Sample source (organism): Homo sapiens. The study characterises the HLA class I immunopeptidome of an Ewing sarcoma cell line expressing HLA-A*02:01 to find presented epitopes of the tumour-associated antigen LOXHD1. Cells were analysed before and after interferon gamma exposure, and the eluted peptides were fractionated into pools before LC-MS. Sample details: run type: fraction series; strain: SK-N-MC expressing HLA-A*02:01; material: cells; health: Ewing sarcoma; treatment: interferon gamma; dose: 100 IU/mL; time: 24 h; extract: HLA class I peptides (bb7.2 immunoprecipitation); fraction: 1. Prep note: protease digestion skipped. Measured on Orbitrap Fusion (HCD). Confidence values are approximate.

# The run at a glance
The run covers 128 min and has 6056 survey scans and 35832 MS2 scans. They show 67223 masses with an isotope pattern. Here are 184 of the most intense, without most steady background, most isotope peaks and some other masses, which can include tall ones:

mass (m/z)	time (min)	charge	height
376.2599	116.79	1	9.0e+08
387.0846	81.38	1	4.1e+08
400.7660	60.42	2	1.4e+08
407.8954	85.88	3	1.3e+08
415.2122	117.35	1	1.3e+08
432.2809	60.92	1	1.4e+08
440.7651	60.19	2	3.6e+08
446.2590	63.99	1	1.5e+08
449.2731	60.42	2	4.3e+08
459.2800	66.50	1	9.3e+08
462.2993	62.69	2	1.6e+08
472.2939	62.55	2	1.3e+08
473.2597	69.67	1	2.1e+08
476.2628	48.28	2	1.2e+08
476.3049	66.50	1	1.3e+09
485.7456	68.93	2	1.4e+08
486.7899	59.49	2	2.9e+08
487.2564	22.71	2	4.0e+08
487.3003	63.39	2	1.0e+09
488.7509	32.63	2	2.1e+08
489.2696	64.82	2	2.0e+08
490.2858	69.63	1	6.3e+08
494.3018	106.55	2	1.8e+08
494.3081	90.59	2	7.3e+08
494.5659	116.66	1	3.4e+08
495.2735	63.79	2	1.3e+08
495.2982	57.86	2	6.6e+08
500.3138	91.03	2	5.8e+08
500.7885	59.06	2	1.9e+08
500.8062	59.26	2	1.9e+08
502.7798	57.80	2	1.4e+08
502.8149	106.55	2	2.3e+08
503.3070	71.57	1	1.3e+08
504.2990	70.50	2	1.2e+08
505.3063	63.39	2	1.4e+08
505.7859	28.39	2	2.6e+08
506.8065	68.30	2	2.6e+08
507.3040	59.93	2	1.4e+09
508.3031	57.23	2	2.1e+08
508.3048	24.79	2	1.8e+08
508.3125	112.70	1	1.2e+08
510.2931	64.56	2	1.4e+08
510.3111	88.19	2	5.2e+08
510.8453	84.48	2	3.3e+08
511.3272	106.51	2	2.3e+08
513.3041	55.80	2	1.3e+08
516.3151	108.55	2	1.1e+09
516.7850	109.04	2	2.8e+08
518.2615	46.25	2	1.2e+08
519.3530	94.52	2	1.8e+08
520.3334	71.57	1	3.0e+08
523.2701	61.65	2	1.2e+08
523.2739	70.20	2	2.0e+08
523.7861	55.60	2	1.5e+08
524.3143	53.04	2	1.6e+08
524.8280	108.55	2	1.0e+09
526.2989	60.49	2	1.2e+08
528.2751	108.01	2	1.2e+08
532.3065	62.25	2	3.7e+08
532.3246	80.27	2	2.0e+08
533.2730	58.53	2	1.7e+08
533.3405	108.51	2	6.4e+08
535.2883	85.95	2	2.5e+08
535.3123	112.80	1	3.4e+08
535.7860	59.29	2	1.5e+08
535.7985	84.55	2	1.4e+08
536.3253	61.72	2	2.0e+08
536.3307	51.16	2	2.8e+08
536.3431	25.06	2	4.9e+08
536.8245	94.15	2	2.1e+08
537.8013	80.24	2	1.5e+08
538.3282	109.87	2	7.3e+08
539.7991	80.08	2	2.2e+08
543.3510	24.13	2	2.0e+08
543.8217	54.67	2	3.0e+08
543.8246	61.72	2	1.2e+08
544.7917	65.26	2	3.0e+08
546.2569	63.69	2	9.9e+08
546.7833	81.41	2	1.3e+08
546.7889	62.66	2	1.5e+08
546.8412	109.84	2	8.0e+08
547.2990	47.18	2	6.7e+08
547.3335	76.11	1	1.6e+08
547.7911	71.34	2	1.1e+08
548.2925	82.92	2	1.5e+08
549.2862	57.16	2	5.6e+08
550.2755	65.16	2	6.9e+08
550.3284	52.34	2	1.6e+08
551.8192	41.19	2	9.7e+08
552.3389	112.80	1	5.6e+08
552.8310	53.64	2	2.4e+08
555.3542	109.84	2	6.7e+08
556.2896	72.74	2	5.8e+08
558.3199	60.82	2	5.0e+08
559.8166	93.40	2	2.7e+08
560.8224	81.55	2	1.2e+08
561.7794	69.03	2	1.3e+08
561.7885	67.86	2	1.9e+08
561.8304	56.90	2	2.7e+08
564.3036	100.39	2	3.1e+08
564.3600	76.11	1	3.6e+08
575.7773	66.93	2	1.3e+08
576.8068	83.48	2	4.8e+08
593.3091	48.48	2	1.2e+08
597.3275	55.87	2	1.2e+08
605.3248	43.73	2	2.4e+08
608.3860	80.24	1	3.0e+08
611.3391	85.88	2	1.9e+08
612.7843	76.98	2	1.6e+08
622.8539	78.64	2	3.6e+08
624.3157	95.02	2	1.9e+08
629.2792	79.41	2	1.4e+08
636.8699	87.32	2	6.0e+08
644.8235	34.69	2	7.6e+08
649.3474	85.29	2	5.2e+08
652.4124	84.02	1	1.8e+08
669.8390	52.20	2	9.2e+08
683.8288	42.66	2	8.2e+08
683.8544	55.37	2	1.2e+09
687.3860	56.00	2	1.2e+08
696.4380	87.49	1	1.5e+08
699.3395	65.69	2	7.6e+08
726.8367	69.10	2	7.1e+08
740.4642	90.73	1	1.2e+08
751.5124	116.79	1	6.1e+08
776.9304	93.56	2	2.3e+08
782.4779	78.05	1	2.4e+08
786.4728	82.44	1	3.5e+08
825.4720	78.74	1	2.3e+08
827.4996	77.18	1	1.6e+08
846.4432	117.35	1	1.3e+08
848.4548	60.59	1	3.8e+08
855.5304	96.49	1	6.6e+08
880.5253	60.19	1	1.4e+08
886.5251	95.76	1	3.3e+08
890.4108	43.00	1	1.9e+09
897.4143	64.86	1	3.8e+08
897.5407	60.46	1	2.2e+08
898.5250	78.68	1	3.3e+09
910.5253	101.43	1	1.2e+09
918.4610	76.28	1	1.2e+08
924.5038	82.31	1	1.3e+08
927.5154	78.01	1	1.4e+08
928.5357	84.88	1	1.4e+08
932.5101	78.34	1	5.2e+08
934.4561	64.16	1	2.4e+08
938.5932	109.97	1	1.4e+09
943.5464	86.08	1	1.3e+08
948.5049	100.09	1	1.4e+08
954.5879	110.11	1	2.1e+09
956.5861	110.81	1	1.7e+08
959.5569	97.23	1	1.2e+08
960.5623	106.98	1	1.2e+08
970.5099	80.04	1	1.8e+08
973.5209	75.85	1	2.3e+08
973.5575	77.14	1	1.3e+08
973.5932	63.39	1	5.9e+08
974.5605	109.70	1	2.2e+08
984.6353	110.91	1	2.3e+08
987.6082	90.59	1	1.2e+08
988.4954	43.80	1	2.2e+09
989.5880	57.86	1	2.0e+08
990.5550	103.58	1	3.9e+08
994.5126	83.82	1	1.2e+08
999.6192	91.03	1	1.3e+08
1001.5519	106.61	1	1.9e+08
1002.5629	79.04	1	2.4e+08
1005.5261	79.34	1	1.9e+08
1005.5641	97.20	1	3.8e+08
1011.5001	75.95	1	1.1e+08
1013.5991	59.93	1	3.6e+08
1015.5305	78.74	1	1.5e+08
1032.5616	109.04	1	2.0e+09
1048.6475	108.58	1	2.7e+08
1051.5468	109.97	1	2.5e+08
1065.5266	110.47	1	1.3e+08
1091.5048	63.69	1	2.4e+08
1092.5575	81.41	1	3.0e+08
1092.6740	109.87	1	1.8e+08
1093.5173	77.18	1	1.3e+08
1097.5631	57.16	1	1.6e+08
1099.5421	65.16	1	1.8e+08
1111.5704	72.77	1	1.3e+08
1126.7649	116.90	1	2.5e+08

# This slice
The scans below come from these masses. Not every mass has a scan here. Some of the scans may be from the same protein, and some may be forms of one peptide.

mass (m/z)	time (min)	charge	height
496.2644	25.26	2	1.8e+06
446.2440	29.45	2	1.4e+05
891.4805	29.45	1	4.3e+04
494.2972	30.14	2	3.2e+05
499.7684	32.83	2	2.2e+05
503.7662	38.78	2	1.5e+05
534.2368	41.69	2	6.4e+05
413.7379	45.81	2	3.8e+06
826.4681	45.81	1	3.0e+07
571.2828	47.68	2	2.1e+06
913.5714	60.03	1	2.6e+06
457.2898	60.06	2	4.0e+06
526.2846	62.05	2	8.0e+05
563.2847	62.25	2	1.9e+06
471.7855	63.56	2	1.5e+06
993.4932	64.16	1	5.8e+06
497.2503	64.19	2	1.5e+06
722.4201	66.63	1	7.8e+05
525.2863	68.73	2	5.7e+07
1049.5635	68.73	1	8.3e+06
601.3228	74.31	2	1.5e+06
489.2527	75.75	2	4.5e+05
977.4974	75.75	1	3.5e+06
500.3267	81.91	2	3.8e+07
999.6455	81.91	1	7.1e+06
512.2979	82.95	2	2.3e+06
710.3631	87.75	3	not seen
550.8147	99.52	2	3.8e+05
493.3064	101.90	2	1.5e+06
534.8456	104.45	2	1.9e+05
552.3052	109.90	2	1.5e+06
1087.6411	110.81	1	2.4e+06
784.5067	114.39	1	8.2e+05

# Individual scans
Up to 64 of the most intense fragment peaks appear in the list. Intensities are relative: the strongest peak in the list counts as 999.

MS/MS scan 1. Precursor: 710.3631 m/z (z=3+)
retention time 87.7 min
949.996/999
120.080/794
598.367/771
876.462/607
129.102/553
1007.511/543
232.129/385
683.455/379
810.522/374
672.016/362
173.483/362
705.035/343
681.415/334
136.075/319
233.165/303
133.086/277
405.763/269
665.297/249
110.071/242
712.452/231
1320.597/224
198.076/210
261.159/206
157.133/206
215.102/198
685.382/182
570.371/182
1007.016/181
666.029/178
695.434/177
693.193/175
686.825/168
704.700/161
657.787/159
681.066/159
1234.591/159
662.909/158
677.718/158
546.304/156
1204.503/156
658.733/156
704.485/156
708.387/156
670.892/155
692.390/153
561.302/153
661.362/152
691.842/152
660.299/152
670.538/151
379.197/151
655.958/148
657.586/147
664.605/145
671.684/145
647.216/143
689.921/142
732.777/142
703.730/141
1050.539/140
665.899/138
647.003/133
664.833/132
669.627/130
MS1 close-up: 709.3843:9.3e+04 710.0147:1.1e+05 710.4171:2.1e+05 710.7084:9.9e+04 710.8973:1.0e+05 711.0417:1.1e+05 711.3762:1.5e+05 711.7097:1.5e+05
Proposed peptide: unassigned

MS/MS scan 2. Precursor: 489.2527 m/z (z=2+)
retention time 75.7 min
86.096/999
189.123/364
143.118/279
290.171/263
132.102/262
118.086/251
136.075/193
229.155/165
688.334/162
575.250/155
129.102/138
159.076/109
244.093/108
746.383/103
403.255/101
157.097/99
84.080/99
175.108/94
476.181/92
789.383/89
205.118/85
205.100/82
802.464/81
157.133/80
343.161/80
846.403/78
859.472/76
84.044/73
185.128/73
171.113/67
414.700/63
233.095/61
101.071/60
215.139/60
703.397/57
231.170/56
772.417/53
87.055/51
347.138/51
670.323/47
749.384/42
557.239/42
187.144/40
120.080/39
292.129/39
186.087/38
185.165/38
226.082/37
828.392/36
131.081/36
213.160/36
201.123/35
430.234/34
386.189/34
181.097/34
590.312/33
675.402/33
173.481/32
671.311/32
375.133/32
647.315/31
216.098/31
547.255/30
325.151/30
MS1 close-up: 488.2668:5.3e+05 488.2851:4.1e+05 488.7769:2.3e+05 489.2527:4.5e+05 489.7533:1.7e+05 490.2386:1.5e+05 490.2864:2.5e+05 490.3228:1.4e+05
Proposed peptide: TMNEVITGI
Posterior probability: 0.99
Protein: ATP-binding cassette sub-family C member 4 (ABCC4, O15439)
Peak assignments: 86.096 -> immonium L/I; 189.123 -> y2; 290.171 -> y3; 132.102 -> y1; 688.334 -> b6; 575.250 -> b5; 159.076 -> TG internal; 244.093 -> NE internal; 403.255 -> y4; 476.181 -> b4; 789.383 -> b7; 205.100 -> a2; 343.161 -> NEV internal; 846.403 -> b8; 84.044 -> immonium E-H2O; 171.113 -> y2-H2O; 233.095 -> b2; 215.139 -> IT internal; 87.055 -> immonium N; 347.138 -> b3; 670.323 -> b6-H2O; 557.239 -> b5-H2O; 187.144 -> IT-CO internal; 185.165 -> VI-CO internal; 226.082 -> NE-H2O internal; 828.392 -> b8-H2O; 131.081 -> TG-CO internal; 213.160 -> VI internal; 671.311 -> b6-NH3; 375.133 -> MNE internal; 216.098 -> NE-CO internal; 547.255 -> a5; 325.151 -> NEV-H2O internal

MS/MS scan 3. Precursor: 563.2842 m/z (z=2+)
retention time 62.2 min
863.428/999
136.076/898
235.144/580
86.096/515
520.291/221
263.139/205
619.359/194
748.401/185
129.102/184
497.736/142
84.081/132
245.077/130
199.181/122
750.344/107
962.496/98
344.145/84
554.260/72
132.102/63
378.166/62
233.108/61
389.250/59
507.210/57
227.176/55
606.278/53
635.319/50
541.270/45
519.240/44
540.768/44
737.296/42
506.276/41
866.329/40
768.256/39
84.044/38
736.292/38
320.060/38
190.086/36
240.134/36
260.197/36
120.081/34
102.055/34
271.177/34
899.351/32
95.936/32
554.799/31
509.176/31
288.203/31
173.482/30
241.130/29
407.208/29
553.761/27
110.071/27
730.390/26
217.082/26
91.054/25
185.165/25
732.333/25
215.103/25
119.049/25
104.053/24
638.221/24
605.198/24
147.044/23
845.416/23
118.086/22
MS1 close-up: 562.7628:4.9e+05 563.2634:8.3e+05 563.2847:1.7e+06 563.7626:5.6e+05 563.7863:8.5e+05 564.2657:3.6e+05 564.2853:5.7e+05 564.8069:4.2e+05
Proposed peptide: YVDEVMTRL
Posterior probability: 0.99
Protein: NAD-dependent protein deacylase sirtuin-6 (SIRT6, Q8N6T7)
Peak assignments: 863.428 -> y7; 136.076 -> immonium Y; 235.144 -> a2; 86.096 -> immonium L/I; 520.291 -> y4; 263.139 -> b2; 619.359 -> y5; 748.401 -> y6; 497.736 -> b8^2; 245.077 -> DE internal; 962.496 -> y8; 344.145 -> VDE internal; 132.102 -> y1; 378.166 -> b3; 389.250 -> y3; 507.210 -> b4; 606.278 -> b5; 84.044 -> immonium E-H2O; 102.055 -> immonium E; 271.177 -> y2-NH3; 288.203 -> y2; 730.390 -> y6-H2O; 217.082 -> DE-CO internal; 215.103 -> VD internal; 104.053 -> immonium M; 845.416 -> y7-H2O

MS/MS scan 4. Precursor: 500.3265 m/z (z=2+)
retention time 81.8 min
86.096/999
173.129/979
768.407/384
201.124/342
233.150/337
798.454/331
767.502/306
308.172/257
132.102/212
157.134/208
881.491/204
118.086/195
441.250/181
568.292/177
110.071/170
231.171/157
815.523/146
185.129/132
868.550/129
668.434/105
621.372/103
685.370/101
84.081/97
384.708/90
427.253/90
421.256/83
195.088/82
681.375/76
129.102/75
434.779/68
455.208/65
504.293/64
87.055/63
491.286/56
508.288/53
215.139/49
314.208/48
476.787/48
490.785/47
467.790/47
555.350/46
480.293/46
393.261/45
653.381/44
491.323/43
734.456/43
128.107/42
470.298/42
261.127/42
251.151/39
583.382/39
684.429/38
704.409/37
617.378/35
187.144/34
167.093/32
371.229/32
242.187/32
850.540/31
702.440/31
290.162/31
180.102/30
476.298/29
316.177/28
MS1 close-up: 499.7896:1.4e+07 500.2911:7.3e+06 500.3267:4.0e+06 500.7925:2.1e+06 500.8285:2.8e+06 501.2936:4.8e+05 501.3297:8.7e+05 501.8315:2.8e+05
Proposed peptide: AILKELVTL
Posterior probability: 0.99
Protein: Thimet oligopeptidase (THOP1, P52888)
Peak assignments: 86.096 -> immonium L/I; 233.150 -> y2; 767.502 -> b7; 132.102 -> y1; 157.134 -> a2; 815.523 -> y7; 185.129 -> b2; 868.550 -> b8; 668.434 -> b6; 84.081 -> immonium K-NH3; 434.779 -> b8^2; 215.139 -> y2-H2O; 314.208 -> y3-H2O; 555.350 -> b5; 491.323 -> parent-H2O^2; 470.298 -> KELV internal; 684.429 -> y6-H2O; 371.229 -> LKE internal; 850.540 -> b8-H2O; 702.440 -> y6

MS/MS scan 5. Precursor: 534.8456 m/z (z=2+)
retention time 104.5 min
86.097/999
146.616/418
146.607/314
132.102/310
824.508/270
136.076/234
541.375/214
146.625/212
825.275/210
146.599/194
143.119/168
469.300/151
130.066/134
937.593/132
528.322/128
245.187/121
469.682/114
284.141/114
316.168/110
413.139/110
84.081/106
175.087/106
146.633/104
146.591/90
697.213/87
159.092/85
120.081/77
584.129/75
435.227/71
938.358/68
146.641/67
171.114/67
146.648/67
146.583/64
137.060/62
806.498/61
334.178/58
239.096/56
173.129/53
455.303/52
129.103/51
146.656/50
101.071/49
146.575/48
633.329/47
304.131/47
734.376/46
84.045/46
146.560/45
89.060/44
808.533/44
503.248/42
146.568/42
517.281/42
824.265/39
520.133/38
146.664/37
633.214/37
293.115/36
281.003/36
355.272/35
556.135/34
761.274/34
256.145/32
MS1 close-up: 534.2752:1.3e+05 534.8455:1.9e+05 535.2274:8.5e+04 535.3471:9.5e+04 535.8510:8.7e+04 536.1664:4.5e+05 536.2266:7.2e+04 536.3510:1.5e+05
Proposed peptide: KLLSVPWLL
Posterior probability: 0.98
Protein: Branched-chain-amino-acid aminotransferase, mitochondrial (BCAT2, O15382)
Peak assignments: 86.097 -> immonium L/I; 132.102 -> y1; 824.508 -> b7; 541.375 -> b5; 469.300 -> b8^2; 937.593 -> b8; 528.322 -> y4; 245.187 -> y2; 84.081 -> immonium K-NH3; 159.092 -> immonium W; 806.498 -> b7-H2O; 355.272 -> b3

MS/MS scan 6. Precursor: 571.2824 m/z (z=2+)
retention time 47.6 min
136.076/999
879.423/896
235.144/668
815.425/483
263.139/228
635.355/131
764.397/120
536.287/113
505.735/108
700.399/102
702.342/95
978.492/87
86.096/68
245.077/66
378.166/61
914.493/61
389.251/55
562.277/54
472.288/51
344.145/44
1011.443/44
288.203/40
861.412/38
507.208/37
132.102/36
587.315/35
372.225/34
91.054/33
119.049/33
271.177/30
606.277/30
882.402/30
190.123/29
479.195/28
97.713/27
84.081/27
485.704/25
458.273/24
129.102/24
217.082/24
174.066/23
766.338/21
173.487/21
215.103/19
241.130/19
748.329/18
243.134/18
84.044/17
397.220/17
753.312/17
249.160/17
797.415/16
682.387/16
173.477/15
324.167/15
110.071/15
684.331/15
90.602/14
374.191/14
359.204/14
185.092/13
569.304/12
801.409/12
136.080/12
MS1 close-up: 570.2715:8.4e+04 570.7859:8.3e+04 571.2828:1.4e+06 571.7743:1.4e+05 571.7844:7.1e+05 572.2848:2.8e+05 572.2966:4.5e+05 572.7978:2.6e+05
Compared with scan 3, this peptide measures about 16.00 Da heavier. The peaks in common include scan 3's b2, b3, b4, b5, y1, y2 and y3. Moved by the same mass, divided by the ion's charge: scan 3's b8^2 to 505.735, y4 to 536.287, y5 to 635.355, y6 to 764.397, y7 to 879.423.
Proposed peptide: YVDEVM[Oxidation]TRL
Posterior probability: 0.99
Protein: NAD-dependent protein deacylase sirtuin-6 (SIRT6, Q8N6T7)
Peak assignments: 136.076 -> immonium Y; 879.423 -> y7; 235.144 -> a2; 815.425 -> y7-CH4SO; 263.139 -> b2; 635.355 -> y5; 764.397 -> y6; 536.287 -> y4; 505.735 -> b8^2; 700.399 -> y6-CH4SO; 978.492 -> y8; 86.096 -> immonium L/I; 245.077 -> DE internal; 378.166 -> b3; 914.493 -> y8-CH4SO; 389.251 -> y3; 562.277 -> parent-H2O^2; 472.288 -> y4-CH4SO; 344.145 -> VDE internal; 288.203 -> y2; 861.412 -> y7-H2O; 507.208 -> b4; 132.102 -> y1; 372.225 -> y3-NH3; 271.177 -> y2-NH3; 606.277 -> b5; 217.082 -> DE-CO internal; 215.103 -> VD internal; 84.044 -> immonium E-H2O; 753.312 -> b6; 374.191 -> y6-NH3^2

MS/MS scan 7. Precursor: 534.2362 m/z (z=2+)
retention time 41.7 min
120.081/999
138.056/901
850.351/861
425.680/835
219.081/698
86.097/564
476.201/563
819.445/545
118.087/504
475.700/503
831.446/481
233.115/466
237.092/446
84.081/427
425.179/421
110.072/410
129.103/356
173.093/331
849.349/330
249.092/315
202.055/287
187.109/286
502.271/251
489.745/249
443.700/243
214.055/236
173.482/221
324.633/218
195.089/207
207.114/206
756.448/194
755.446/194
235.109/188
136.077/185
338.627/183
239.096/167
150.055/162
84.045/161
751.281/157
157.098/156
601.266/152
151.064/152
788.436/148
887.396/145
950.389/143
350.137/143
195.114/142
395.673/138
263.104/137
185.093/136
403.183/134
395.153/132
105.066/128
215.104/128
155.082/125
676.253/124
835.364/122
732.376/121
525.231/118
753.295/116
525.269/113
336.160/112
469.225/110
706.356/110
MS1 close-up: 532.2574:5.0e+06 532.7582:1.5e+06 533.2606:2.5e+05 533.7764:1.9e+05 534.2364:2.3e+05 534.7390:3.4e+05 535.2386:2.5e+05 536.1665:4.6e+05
Proposed peptide: KMHGM[Oxidation]SFDV
Posterior probability: 0.60
Close rivals: KM[Oxidation]HGMSFDV (0.25)
These differ only in where the modification sits.
Protein: DNA excision repair protein ERCC-5 (ERCC5, P28715)
Peak assignments (top candidate): 120.081 -> immonium F; 476.201 -> b8^2 iso1; 118.087 -> y1; 475.700 -> b8^2; 233.115 -> y2; 84.081 -> immonium K-NH3; 110.072 -> immonium H; 601.266 -> b5; 950.389 -> b8; 215.104 -> y2-H2O; 835.364 -> b7; 525.231 -> parent-H2O^2

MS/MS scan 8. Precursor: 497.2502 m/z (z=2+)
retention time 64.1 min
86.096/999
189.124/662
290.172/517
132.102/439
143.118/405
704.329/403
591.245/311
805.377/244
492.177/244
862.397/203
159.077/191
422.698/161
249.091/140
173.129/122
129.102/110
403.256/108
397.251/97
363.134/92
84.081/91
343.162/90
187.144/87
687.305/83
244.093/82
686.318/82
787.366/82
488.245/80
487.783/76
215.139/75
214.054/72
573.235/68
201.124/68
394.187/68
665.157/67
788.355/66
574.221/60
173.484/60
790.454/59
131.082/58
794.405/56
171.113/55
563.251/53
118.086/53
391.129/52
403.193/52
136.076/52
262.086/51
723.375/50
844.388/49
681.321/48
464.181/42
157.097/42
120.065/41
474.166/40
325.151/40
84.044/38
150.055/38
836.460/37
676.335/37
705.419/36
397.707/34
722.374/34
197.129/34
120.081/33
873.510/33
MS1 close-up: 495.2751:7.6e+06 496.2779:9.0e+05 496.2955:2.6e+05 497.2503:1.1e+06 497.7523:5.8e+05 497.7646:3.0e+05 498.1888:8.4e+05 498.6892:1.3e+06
Against scan 2, the neutral mass is about 16.00 Da heavier. The peaks in common include that scan's y1, y2, y3 and y4. Shifted by that mass: that scan's b2 to 249.091, b3 to 363.134, b4 to 492.177, b5 to 591.245, b6 to 704.329.
Proposed peptide: TM[Oxidation]NEVITGI
Posterior probability: 0.99
Protein: ATP-binding cassette sub-family C member 4 (ABCC4, O15439)
Peak assignments: 86.096 -> immonium L/I; 189.124 -> y2; 290.172 -> y3; 132.102 -> y1; 704.329 -> b6; 591.245 -> b5; 805.377 -> b7; 492.177 -> b4; 862.397 -> b8; 159.077 -> TG internal; 249.091 -> b2; 403.256 -> y4; 363.134 -> b3; 343.162 -> NEV internal; 187.144 -> IT-CO internal; 687.305 -> b6-NH3; 244.093 -> NE internal; 686.318 -> b6-H2O; 787.366 -> b7-H2O; 488.245 -> parent-H2O^2; 215.139 -> IT internal; 573.235 -> b5-H2O; 788.355 -> b7-NH3; 574.221 -> b5-NH3; 131.082 -> TG-CO internal; 171.113 -> y2-H2O; 563.251 -> a5; 391.129 -> M[Oxidation]NE internal; 262.086 -> M[Oxidation]N internal; 844.388 -> b8-H2O; 464.181 -> a4; 474.166 -> b4-H2O; 325.151 -> NEV-H2O internal; 84.044 -> immonium E-H2O; 676.335 -> a6; 197.129 -> IT-H2O internal

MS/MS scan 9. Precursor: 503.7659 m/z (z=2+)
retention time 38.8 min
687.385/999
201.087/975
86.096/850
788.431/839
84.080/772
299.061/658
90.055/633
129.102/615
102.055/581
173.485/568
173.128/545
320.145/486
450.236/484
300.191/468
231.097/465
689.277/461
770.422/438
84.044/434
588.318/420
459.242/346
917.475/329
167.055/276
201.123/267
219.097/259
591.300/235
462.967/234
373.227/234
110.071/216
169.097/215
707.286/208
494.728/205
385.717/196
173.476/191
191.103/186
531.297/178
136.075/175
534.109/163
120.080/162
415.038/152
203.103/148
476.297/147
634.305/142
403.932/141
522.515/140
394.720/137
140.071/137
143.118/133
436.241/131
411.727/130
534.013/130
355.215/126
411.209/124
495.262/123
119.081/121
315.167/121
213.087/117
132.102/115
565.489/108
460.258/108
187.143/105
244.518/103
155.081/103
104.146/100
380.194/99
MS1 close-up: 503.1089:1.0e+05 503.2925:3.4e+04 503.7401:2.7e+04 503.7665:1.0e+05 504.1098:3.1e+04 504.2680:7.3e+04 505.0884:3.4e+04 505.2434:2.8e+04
Proposed peptide: KMLSAGVTEA
Posterior probability: 0.99
Protein: Rap1 GTPase-GDP dissociation stimulator 1 (RAP1GDS1, P52306)
Peak assignments: 687.385 -> b7; 201.087 -> y2-H2O; 86.096 -> immonium L/I; 788.431 -> b8; 84.080 -> immonium K-NH3; 90.055 -> y1; 102.055 -> immonium E; 173.128 -> LS-CO internal; 320.145 -> y3; 450.236 -> b9-H2O^2; 231.097 -> TE internal; 770.422 -> b8-H2O; 84.044 -> immonium E-H2O; 588.318 -> b6; 459.242 -> b9^2; 917.475 -> b9; 201.123 -> LS internal; 219.097 -> y2; 373.227 -> b3; 385.717 -> b8-H2O^2; 531.297 -> b5; 203.103 -> TE-CO internal; 634.305 -> y7; 394.720 -> b8^2; 355.215 -> b3-H2O; 315.167 -> SAGV internal; 213.087 -> TE-H2O internal; 460.258 -> b4

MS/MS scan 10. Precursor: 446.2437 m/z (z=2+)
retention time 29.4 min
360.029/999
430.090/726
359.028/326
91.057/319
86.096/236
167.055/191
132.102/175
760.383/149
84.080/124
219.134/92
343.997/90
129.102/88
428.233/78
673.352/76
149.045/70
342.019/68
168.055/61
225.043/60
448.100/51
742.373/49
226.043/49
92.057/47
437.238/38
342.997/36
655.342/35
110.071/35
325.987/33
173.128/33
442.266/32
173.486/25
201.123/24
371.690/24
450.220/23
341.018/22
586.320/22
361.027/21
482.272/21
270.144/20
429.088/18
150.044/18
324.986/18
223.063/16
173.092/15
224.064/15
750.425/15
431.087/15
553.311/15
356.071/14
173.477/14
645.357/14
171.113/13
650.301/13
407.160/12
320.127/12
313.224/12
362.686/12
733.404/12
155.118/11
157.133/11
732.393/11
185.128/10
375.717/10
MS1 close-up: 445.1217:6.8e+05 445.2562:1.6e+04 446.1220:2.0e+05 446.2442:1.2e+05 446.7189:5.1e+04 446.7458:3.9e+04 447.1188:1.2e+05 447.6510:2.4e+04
Proposed peptide: KLAESGSSL
Posterior probability: 0.99
Protein: FAD synthase (FLAD1, Q8NFF5)
Peak assignments: 86.096 -> immonium L/I; 132.102 -> y1; 760.383 -> b8; 84.080 -> immonium K-NH3; 219.134 -> y2; 673.352 -> b7; 742.373 -> b8-H2O; 437.238 -> parent-H2O^2; 655.342 -> b7-H2O; 442.266 -> b4; 201.123 -> y2-H2O; 371.690 -> b8-H2O^2; 450.220 -> y5; 586.320 -> b6; 645.357 -> a7; 650.301 -> y7; 313.224 -> b3; 732.393 -> a8

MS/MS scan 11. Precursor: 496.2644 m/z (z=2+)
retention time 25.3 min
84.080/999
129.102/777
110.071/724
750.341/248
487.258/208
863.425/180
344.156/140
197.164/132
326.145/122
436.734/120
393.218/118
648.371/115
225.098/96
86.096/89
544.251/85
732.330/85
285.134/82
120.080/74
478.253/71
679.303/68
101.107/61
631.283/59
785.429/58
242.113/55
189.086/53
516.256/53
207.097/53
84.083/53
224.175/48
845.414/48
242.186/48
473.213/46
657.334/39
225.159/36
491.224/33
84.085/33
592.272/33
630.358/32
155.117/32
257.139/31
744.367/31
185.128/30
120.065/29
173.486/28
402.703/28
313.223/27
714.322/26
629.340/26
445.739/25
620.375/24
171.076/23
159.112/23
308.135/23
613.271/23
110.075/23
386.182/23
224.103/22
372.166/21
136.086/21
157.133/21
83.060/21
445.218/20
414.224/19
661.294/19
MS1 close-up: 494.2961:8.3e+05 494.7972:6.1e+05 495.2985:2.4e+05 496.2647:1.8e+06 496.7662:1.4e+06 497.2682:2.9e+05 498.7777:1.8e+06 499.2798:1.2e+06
Proposed peptide: KLASTFHST
Posterior probability: 0.99
Protein: Ubiquitin-associated protein 1 (UBAP1, Q9NZ09)
Peak assignments: 84.080 -> immonium K-NH3; 110.071 -> immonium H; 750.341 -> y7; 487.258 -> parent-H2O^2; 863.425 -> y8; 344.156 -> y3; 326.145 -> y3-H2O; 436.734 -> b8^2; 393.218 -> b7^2; 648.371 -> b6; 225.098 -> HS internal; 86.096 -> immonium L/I; 732.330 -> y7-H2O; 285.134 -> FH internal; 120.080 -> immonium F; 679.303 -> y6; 101.107 -> a1; 785.429 -> b7; 189.086 -> y2-H2O; 207.097 -> y2; 224.175 -> b2-H2O; 845.414 -> y8-H2O; 242.186 -> b2; 473.213 -> y4-H2O; 225.159 -> b2-NH3; 491.224 -> y4; 592.272 -> y5; 630.358 -> b6-H2O; 257.139 -> FH-CO internal; 185.128 -> LA internal; 120.065 -> y1; 313.223 -> b3; 620.375 -> a6; 386.182 -> TFH internal; 372.166 -> FHS internal; 157.133 -> LA-CO internal; 661.294 -> y6-H2O

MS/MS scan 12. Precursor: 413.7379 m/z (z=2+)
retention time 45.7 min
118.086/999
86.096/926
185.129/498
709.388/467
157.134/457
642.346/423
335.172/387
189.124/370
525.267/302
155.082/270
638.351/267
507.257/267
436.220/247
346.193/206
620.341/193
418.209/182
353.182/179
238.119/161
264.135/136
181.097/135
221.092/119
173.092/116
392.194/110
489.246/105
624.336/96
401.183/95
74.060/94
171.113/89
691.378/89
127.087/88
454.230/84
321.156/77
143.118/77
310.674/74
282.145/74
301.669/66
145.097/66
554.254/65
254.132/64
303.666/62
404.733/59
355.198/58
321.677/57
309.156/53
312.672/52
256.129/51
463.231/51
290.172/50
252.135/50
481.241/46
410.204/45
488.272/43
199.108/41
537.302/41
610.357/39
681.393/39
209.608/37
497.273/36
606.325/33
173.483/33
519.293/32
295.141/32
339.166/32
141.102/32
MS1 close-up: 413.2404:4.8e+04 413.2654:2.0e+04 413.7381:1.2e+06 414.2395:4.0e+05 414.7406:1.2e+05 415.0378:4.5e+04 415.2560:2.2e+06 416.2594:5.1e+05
Proposed peptide: IAPGPTTAV
Posterior probability: 0.99
Protein: Protein wntless homolog (WLS, Q5T9L3)
Peak assignments: 118.086 -> y1; 86.096 -> immonium L/I; 185.129 -> b2; 709.388 -> b8; 157.134 -> a2; 642.346 -> y7; 189.124 -> y2; 525.267 -> PGPTTA internal; 155.082 -> PG internal; 638.351 -> b7; 620.341 -> b7-H2O; 353.182 -> PGPT internal; 238.119 -> GPT-H2O internal; 181.097 -> PT-H2O internal; 173.092 -> TA internal; 624.336 -> y7-H2O; 74.060 -> immonium T; 171.113 -> y2-H2O; 691.378 -> b8-H2O; 127.087 -> PG-CO internal; 454.230 -> PGPTT internal; 145.097 -> TA-CO internal; 404.733 -> parent-H2O^2; 256.129 -> GPT internal; 290.172 -> y3; 252.135 -> PGP internal; 488.272 -> y5; 199.108 -> PT internal; 537.302 -> b6; 610.357 -> a7; 681.393 -> a8; 519.293 -> b6-H2O

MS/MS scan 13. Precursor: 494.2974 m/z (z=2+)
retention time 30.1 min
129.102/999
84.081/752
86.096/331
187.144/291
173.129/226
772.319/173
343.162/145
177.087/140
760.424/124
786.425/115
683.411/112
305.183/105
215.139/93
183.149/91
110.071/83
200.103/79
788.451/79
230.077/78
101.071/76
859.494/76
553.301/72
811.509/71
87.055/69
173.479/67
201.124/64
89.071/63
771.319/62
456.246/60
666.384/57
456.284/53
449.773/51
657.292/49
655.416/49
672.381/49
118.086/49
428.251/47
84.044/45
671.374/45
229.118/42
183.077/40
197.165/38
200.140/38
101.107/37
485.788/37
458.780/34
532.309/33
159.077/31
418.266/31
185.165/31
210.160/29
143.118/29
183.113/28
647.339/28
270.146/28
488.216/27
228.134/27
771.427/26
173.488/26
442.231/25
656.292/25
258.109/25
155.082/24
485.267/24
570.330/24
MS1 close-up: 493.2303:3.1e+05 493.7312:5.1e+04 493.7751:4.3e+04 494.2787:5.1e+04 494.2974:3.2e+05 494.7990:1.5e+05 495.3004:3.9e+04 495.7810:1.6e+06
Proposed peptide: KVLDNIKSA
Posterior probability: 0.99
Protein: NHL repeat-containing protein 2 (NHLRC2, Q8NBF2)
Peak assignments: 84.081 -> immonium K-NH3; 86.096 -> immonium L/I; 343.162 -> LDN internal; 177.087 -> y2; 760.424 -> y7; 683.411 -> b6; 305.183 -> y3; 859.494 -> y8; 553.301 -> b5-NH3; 811.509 -> b7; 87.055 -> immonium N; 201.124 -> y4-NH3^2; 456.246 -> LDNI internal; 666.384 -> b6-NH3; 456.284 -> b4; 449.773 -> b8^2; 655.416 -> a6; 101.107 -> a1; 485.788 -> parent-NH3^2; 532.309 -> y5; 159.077 -> y2-H2O; 418.266 -> y4; 210.160 -> b2-H2O; 647.339 -> y6; 442.231 -> VLDN internal; 570.330 -> b5

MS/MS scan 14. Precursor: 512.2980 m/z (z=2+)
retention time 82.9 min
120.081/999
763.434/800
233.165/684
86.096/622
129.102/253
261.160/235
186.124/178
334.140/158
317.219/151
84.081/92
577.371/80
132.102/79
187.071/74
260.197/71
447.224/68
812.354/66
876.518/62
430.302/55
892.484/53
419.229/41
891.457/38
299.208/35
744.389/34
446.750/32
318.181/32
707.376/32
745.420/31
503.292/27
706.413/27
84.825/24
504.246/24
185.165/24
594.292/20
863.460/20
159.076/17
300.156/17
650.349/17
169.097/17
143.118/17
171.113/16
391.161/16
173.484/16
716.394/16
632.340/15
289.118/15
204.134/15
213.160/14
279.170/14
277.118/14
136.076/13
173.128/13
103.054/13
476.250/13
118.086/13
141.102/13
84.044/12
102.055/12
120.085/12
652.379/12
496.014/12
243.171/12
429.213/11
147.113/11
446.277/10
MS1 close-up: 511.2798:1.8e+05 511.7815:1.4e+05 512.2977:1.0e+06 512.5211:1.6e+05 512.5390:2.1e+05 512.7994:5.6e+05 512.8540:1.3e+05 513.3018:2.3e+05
Proposed peptide: FIGEFIGKI
Posterior probability: 0.99
Protein: Rho GTPase-activating protein 5 (ARHGAP5, Q13017)
Peak assignments: 120.081 -> immonium F; 763.434 -> y7; 233.165 -> a2; 86.096 -> immonium L/I; 261.160 -> b2; 186.124 -> GK internal; 334.140 -> GEF internal; 317.219 -> y3; 84.081 -> immonium K-NH3; 577.371 -> y5; 132.102 -> y1; 187.071 -> GE internal; 260.197 -> y2; 447.224 -> b4; 876.518 -> y8; 430.302 -> y4; 892.484 -> b8; 419.229 -> a4; 299.208 -> y3-H2O; 446.750 -> b8^2; 318.181 -> b3; 707.376 -> b6; 745.420 -> y7-H2O; 503.292 -> parent-H2O^2; 706.413 -> y6; 594.292 -> b5; 159.076 -> GE-CO internal; 300.156 -> IGE internal; 143.118 -> IG-CO internal; 171.113 -> IG internal; 277.118 -> EF internal; 84.044 -> immonium E-H2O; 102.055 -> immonium E; 243.171 -> y2-NH3; 429.213 -> b4-H2O; 446.277 -> FIGK internal

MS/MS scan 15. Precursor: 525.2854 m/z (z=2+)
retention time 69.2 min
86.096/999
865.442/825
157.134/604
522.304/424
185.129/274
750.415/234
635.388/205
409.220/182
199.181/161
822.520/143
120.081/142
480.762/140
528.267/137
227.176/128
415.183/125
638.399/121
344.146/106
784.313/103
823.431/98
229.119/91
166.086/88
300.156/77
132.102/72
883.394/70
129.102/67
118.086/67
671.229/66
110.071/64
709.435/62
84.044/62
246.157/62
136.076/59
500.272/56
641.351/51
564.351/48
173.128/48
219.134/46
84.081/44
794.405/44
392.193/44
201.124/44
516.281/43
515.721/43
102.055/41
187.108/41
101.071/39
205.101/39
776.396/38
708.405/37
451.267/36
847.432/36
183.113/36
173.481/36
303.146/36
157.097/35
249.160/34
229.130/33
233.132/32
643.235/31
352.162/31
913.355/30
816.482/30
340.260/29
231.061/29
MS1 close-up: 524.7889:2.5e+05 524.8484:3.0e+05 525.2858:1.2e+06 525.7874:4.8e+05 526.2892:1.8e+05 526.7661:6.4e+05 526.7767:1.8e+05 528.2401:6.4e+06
Proposed peptide: ALDDIIYRA
Posterior probability: 0.99
Protein: Hyccin (HYCC1, Q9BYI3)
Peak assignments: 86.096 -> immonium L/I; 865.442 -> y7; 157.134 -> a2; 522.304 -> y4; 185.129 -> b2; 750.415 -> y6; 635.388 -> y5; 409.220 -> y3; 480.762 -> b8^2; 528.267 -> b5; 415.183 -> b4; 344.146 -> LDD internal; 229.119 -> LD internal; 300.156 -> b3; 246.157 -> y2; 136.076 -> immonium Y; 500.272 -> a5; 641.351 -> b6; 392.193 -> y3-NH3; 201.124 -> LD-CO internal; 516.281 -> parent-H2O^2; 847.432 -> y7-H2O; 229.130 -> y2-NH3; 231.061 -> DD internal
Probably mixed in: ILDSGIYRI/2 at m/z 525.30, with 132.102 -> y1; 227.176 -> b2; 451.267 -> y3; 564.351 -> y4; 708.405 -> y6; 823.431 -> y7

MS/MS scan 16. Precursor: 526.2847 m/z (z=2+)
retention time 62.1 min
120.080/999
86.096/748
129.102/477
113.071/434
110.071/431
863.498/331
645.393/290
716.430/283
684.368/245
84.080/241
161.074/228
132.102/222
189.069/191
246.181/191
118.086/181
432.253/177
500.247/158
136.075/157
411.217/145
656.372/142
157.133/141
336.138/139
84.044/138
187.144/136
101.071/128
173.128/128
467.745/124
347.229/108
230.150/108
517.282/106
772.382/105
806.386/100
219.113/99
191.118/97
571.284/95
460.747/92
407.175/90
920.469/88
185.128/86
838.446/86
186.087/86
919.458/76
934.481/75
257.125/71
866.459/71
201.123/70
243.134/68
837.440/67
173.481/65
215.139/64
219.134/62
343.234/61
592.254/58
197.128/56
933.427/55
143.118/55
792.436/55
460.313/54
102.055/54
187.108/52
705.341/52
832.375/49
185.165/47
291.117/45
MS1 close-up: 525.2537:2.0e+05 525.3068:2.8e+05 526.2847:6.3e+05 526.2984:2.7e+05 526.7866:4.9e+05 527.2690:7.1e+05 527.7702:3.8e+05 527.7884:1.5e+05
Proposed peptide: GMFAGQLTKV
Posterior probability: 0.99
Protein: Lysophosphatidic acid phosphatase type 6 (ACP6, Q9NPH0)
Peak assignments: 120.080 -> immonium F; 86.096 -> immonium L/I; 863.498 -> y8; 645.393 -> y6; 716.430 -> y7; 84.080 -> immonium K-NH3; 161.074 -> a2; 189.069 -> b2; 246.181 -> y2; 118.086 -> y1; 432.253 -> y8^2; 336.138 -> b3; 84.044 -> immonium Q-NH3; 187.144 -> LT-CO internal; 101.071 -> immonium Q; 467.745 -> b9^2; 347.229 -> y3; 230.150 -> TK internal; 517.282 -> parent-H2O^2; 806.386 -> b8; 219.113 -> FA internal; 191.118 -> FA-CO internal; 407.175 -> b4; 186.087 -> GQ internal; 934.481 -> b9; 257.125 -> AGQ internal; 215.139 -> LT internal; 343.234 -> LTK internal; 592.254 -> b6; 197.128 -> LT-H2O internal; 460.313 -> y4; 705.341 -> b7

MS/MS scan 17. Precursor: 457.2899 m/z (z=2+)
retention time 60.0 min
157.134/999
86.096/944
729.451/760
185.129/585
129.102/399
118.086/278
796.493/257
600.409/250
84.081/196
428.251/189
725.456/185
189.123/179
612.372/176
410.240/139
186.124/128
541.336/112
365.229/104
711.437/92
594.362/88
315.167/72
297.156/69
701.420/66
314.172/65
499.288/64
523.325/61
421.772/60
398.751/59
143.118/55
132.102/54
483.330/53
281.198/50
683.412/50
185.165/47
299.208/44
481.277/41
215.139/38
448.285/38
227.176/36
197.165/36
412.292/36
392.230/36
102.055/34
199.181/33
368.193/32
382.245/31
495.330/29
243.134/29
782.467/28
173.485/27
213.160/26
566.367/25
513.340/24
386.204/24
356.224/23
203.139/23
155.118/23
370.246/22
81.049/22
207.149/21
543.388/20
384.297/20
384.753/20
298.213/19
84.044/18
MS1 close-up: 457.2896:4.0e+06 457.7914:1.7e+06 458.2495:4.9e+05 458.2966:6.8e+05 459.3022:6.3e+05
Proposed peptide: ALEGKILAV
Posterior probability: 0.99
Protein: DNA excision repair protein ERCC-5 (ERCC5, P28715)
Peak assignments: 157.134 -> a2; 86.096 -> immonium L/I; 729.451 -> y7; 185.129 -> b2; 118.086 -> y1; 796.493 -> b8; 600.409 -> y6; 84.081 -> immonium K-NH3; 428.251 -> LEGK internal; 725.456 -> b7; 189.123 -> y2; 612.372 -> b6; 186.124 -> GK internal; 365.229 -> y7^2; 711.437 -> y7-H2O; 594.362 -> b6-H2O; 315.167 -> EGK internal; 297.156 -> EGK-H2O internal; 314.172 -> b3; 499.288 -> b5; 421.772 -> y8^2; 398.751 -> b8^2; 299.208 -> GKI internal; 481.277 -> b5-H2O; 215.139 -> LE-CO internal; 448.285 -> parent-H2O^2; 227.176 -> IL internal; 412.292 -> GKIL internal; 102.055 -> immonium E; 199.181 -> IL-CO internal; 243.134 -> LE internal; 356.224 -> y7-H2O^2; 543.388 -> y5; 298.213 -> ILA internal; 84.044 -> immonium E-H2O

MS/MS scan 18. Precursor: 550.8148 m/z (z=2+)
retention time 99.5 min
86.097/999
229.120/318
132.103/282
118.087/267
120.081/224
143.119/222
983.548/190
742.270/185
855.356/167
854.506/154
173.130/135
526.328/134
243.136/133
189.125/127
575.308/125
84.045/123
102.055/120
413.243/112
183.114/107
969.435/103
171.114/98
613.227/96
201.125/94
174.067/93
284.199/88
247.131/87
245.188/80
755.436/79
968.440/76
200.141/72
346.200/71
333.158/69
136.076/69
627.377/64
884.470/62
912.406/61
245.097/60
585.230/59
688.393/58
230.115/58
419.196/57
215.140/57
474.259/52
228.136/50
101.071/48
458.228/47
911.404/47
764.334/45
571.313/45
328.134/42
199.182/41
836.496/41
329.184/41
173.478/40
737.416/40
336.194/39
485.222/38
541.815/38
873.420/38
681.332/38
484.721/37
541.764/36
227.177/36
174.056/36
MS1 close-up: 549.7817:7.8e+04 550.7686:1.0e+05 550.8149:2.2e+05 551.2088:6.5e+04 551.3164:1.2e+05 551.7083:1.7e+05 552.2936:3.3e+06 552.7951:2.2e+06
Proposed peptide: GLLELTQVEV
Posterior probability: 0.99
Protein: Protein TASOR 2 (TASOR2, Q5VWN6)
Peak assignments: 86.097 -> immonium L/I; 229.120 -> y2-H2O; 118.087 -> y1; 143.119 -> a2; 983.548 -> b9; 854.506 -> b8; 526.328 -> b5; 243.136 -> LE internal; 575.308 -> y5; 84.045 -> immonium E-H2O; 102.055 -> immonium E; 413.243 -> b4; 171.114 -> b2; 284.199 -> b3; 247.131 -> y2; 755.436 -> b7; 200.141 -> QV-CO internal; 346.200 -> y3; 627.377 -> b6; 688.393 -> y6; 230.115 -> TQ internal; 215.140 -> LT internal; 474.259 -> y4; 228.136 -> QV internal; 101.071 -> immonium Q; 458.228 -> TQVE internal; 199.182 -> LL-CO internal; 836.496 -> b8-H2O; 329.184 -> TQV internal; 541.815 -> parent-H2O^2; 227.177 -> LL internal

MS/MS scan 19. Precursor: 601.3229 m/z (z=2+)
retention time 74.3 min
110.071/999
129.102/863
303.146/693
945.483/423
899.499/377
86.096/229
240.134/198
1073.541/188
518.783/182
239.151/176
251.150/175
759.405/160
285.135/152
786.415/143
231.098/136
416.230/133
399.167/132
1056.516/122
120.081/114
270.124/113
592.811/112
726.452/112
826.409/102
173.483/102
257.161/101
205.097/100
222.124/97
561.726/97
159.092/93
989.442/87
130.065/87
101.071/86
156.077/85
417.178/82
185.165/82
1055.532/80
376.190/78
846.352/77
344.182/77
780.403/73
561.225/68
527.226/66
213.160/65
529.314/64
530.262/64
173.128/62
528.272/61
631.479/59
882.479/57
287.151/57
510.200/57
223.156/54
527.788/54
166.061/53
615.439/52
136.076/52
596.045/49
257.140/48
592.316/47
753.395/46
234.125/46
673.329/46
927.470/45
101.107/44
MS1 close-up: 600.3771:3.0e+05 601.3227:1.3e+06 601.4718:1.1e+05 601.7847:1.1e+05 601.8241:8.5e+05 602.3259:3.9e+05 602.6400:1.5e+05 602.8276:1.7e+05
Proposed peptide: KQWTEILHF
Posterior probability: 0.99
Protein: Pre-mRNA-processing factor 19 (PRPF19, Q9UMS4)
Peak assignments: 110.071 -> immonium H; 303.146 -> y2; 945.483 -> y7; 899.499 -> b7; 86.096 -> immonium L/I; 240.134 -> b2-NH3; 1073.541 -> y8; 518.783 -> b8^2; 239.151 -> b2-H2O; 251.150 -> LH internal; 759.405 -> y6; 285.135 -> y2-H2O; 786.415 -> b6; 231.098 -> TE internal; 416.230 -> y3; 399.167 -> WTE-H2O internal; 1056.516 -> y8-NH3; 120.081 -> immonium F; 592.811 -> parent-NH3^2; 257.161 -> b2; 159.092 -> immonium W; 101.071 -> immonium Q; 417.178 -> WTE internal; 1055.532 -> y8-H2O; 344.182 -> TEI internal; 529.314 -> y4; 530.262 -> WTEI internal; 528.272 -> y8-H2O^2; 882.479 -> b7-NH3; 223.156 -> LH-CO internal; 592.316 -> parent-H2O^2; 673.329 -> b5; 927.470 -> y7-H2O; 101.107 -> a1

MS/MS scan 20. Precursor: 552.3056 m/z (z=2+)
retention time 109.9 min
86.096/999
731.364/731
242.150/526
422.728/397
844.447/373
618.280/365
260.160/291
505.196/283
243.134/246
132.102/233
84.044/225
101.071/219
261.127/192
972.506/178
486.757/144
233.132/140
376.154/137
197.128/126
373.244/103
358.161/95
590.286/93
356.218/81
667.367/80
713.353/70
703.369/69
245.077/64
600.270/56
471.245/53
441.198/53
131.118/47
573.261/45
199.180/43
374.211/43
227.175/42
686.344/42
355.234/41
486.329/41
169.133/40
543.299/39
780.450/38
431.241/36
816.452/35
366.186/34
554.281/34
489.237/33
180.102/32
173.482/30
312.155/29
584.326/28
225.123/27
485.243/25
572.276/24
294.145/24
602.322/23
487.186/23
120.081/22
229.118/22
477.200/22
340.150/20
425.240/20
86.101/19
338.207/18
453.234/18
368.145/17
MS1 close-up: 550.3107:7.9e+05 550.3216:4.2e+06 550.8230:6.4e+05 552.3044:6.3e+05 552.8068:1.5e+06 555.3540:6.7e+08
Proposed peptide: M[Oxidation]LDEILLQL
Posterior probability: 0.99
Protein: DNA polymerase delta subunit 2 (POLD2, P49005)
Peak assignments: 86.096 -> immonium L/I; 731.364 -> b6; 242.150 -> y2-H2O; 844.447 -> b7; 618.280 -> b5; 260.160 -> y2; 505.196 -> b4; 243.134 -> y2-NH3; 132.102 -> y1; 84.044 -> immonium E-H2O; 101.071 -> immonium Q; 261.127 -> b2; 972.506 -> b8; 233.132 -> a2; 376.154 -> b3; 197.128 -> b2-CH4SO; 373.244 -> y3; 358.161 -> LDE internal; 590.286 -> a5; 356.218 -> y3-NH3; 667.367 -> b6-CH4SO; 713.353 -> b6-H2O; 703.369 -> a6; 245.077 -> DE internal; 600.270 -> b5-H2O; 471.245 -> LDEI internal; 441.198 -> b4-CH4SO; 199.180 -> IL-CO internal; 227.175 -> IL internal; 355.234 -> y3-H2O; 486.329 -> y4; 543.299 -> parent-H2O^2; 780.450 -> b7-CH4SO; 816.452 -> a7; 554.281 -> b5-CH4SO; 312.155 -> b3-CH4SO; 487.186 -> b4-H2O; 229.118 -> LD internal; 477.200 -> a4; 340.150 -> LDE-H2O internal

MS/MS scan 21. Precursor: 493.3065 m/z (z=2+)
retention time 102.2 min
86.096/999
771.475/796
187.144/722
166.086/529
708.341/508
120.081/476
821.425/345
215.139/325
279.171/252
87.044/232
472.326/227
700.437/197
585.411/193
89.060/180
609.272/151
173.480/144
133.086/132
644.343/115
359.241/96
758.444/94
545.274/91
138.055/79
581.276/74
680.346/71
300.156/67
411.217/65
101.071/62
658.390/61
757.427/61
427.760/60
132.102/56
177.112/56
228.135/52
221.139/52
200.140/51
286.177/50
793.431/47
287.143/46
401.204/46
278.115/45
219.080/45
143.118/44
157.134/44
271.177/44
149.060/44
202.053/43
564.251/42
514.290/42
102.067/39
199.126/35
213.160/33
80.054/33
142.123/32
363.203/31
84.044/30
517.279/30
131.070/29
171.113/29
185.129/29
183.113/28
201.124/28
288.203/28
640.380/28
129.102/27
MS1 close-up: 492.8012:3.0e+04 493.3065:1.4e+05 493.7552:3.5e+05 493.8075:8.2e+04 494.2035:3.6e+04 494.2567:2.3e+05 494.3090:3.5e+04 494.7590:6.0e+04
Proposed peptide: unidentified

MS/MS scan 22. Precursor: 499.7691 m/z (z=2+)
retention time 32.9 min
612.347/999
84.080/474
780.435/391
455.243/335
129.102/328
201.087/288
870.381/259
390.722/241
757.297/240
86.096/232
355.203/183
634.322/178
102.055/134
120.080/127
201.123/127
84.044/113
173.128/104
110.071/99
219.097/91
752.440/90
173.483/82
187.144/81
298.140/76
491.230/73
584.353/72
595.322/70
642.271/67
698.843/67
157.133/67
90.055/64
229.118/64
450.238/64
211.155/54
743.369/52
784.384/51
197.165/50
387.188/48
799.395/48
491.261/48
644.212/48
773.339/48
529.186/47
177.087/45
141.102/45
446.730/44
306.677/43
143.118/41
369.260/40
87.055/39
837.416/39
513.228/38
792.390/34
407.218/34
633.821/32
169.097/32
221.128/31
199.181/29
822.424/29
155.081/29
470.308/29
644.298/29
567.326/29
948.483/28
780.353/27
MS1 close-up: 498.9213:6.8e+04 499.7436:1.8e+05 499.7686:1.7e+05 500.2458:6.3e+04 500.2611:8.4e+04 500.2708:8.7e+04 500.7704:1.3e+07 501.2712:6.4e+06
Proposed peptide: RVIENPAEA
Posterior probability: 0.99
Protein: Growth factor receptor-bound protein 10 (GRB10, Q13322)
Peak assignments: 612.347 -> b5; 780.435 -> b7; 455.243 -> b8^2; 201.087 -> y2-H2O; 390.722 -> b7^2; 86.096 -> immonium L/I; 355.203 -> b6^2; 102.055 -> immonium E; 84.044 -> immonium E-H2O; 219.097 -> y2; 752.440 -> a7; 298.140 -> PAE internal; 584.353 -> a5; 595.322 -> b5-NH3; 90.055 -> y1; 387.188 -> y4; 141.102 -> PA-CO internal; 446.730 -> b8-NH3^2; 306.677 -> b5^2; 369.260 -> b3; 87.055 -> immonium N; 169.097 -> PA internal

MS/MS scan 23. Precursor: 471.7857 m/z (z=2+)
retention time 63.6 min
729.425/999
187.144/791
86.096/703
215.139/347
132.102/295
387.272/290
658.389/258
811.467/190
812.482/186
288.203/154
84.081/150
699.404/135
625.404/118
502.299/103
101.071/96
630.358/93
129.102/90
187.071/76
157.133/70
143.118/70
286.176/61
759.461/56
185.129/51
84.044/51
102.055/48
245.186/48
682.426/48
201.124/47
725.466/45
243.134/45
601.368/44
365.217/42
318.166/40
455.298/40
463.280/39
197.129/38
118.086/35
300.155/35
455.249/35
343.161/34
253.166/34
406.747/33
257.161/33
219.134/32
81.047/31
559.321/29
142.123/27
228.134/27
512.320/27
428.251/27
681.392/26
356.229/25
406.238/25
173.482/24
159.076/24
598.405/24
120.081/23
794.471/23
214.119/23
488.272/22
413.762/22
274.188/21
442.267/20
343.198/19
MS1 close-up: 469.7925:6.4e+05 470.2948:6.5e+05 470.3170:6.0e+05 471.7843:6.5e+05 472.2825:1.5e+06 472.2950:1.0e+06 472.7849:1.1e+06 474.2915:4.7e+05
Proposed peptide: KINVGIGEI
Posterior probability: 0.99
Protein: Protein wntless homolog (WLS, Q5T9L3)
Peak assignments: 86.096 -> immonium L/I; 132.102 -> y1; 811.467 -> b8; 84.081 -> immonium K-NH3; 625.404 -> b6; 84.044 -> immonium E-H2O; 102.055 -> immonium E; 682.426 -> b7; 243.134 -> y2-H2O; 318.166 -> y3; 455.298 -> b4; 300.155 -> y3-H2O; 228.134 -> GIG internal; 512.320 -> b5; 356.229 -> b3; 406.238 -> b8^2; 488.272 -> y5

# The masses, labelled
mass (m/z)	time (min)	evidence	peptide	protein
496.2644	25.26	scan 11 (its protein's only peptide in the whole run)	KLASTFHST	UBAP1 (rests on one peptide)
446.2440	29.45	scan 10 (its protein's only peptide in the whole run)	KLAESGSSL	FLAD1 (rests on one peptide)
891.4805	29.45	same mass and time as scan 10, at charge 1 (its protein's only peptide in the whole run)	KLAESGSSL	FLAD1 (rests on one peptide)
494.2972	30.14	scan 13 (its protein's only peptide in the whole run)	KVLDNIKSA	NHLRC2 (rests on one peptide)
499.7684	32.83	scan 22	RVIENPAEA	GRB10
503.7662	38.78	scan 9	KMLSAGVTEA	RAP1GDS1
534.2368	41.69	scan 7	KMHGM[Oxidation]SFDV (site uncertain)	ERCC5
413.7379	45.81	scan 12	IAPGPTTAV	WLS
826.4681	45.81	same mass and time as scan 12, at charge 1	IAPGPTTAV	WLS
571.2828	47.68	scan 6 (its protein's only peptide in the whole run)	YVDEVM[Oxidation]TRL	SIRT6 (rests on one peptide)
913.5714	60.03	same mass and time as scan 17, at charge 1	ALEGKILAV	ERCC5
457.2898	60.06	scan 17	ALEGKILAV	ERCC5
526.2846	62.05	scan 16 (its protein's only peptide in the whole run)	GMFAGQLTKV	ACP6 (rests on one peptide)
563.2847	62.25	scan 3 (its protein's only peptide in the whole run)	YVDEVMTRL	SIRT6 (rests on one peptide)
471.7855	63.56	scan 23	KINVGIGEI	WLS
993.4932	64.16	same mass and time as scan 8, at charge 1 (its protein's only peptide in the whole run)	TM[Oxidation]NEVITGI	ABCC4 (rests on one peptide)
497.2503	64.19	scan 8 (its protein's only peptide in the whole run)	TM[Oxidation]NEVITGI	ABCC4 (rests on one peptide)
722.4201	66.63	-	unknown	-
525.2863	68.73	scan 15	ALDDIIYRA	HYCC1
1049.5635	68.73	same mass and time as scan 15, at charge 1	ALDDIIYRA	HYCC1
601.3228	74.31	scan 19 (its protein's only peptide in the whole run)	KQWTEILHF	PRPF19 (rests on one peptide)
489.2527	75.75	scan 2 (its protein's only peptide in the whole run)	TMNEVITGI	ABCC4 (rests on one peptide)
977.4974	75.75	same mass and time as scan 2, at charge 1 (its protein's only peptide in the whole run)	TMNEVITGI	ABCC4 (rests on one peptide)
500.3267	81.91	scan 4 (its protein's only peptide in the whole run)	AILKELVTL	THOP1 (rests on one peptide)
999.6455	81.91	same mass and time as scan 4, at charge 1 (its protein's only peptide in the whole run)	AILKELVTL	THOP1 (rests on one peptide)
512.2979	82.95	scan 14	FIGEFIGKI	ARHGAP5
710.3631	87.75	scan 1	unknown	-
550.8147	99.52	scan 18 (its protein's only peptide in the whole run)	GLLELTQVEV	TASOR2 (rests on one peptide)
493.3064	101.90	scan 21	unknown	-
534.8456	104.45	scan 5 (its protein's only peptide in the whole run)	KLLSVPWLL	BCAT2 (rests on one peptide)
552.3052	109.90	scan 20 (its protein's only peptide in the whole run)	M[Oxidation]LDEILLQL	POLD2 (rests on one peptide)
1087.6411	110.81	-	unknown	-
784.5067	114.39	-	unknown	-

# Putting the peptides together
- Scans 7 and 17: 2 peptides of DNA excision repair protein ERCC-5 (ERCC5, P28715). These scans cover residues 21-29 and 313-321 of its 1186 residues.
- Scans 12 and 23: 2 peptides of Protein wntless homolog (WLS, Q5T9L3). These scans cover residues 35-43 and 208-216 of its 541 residues.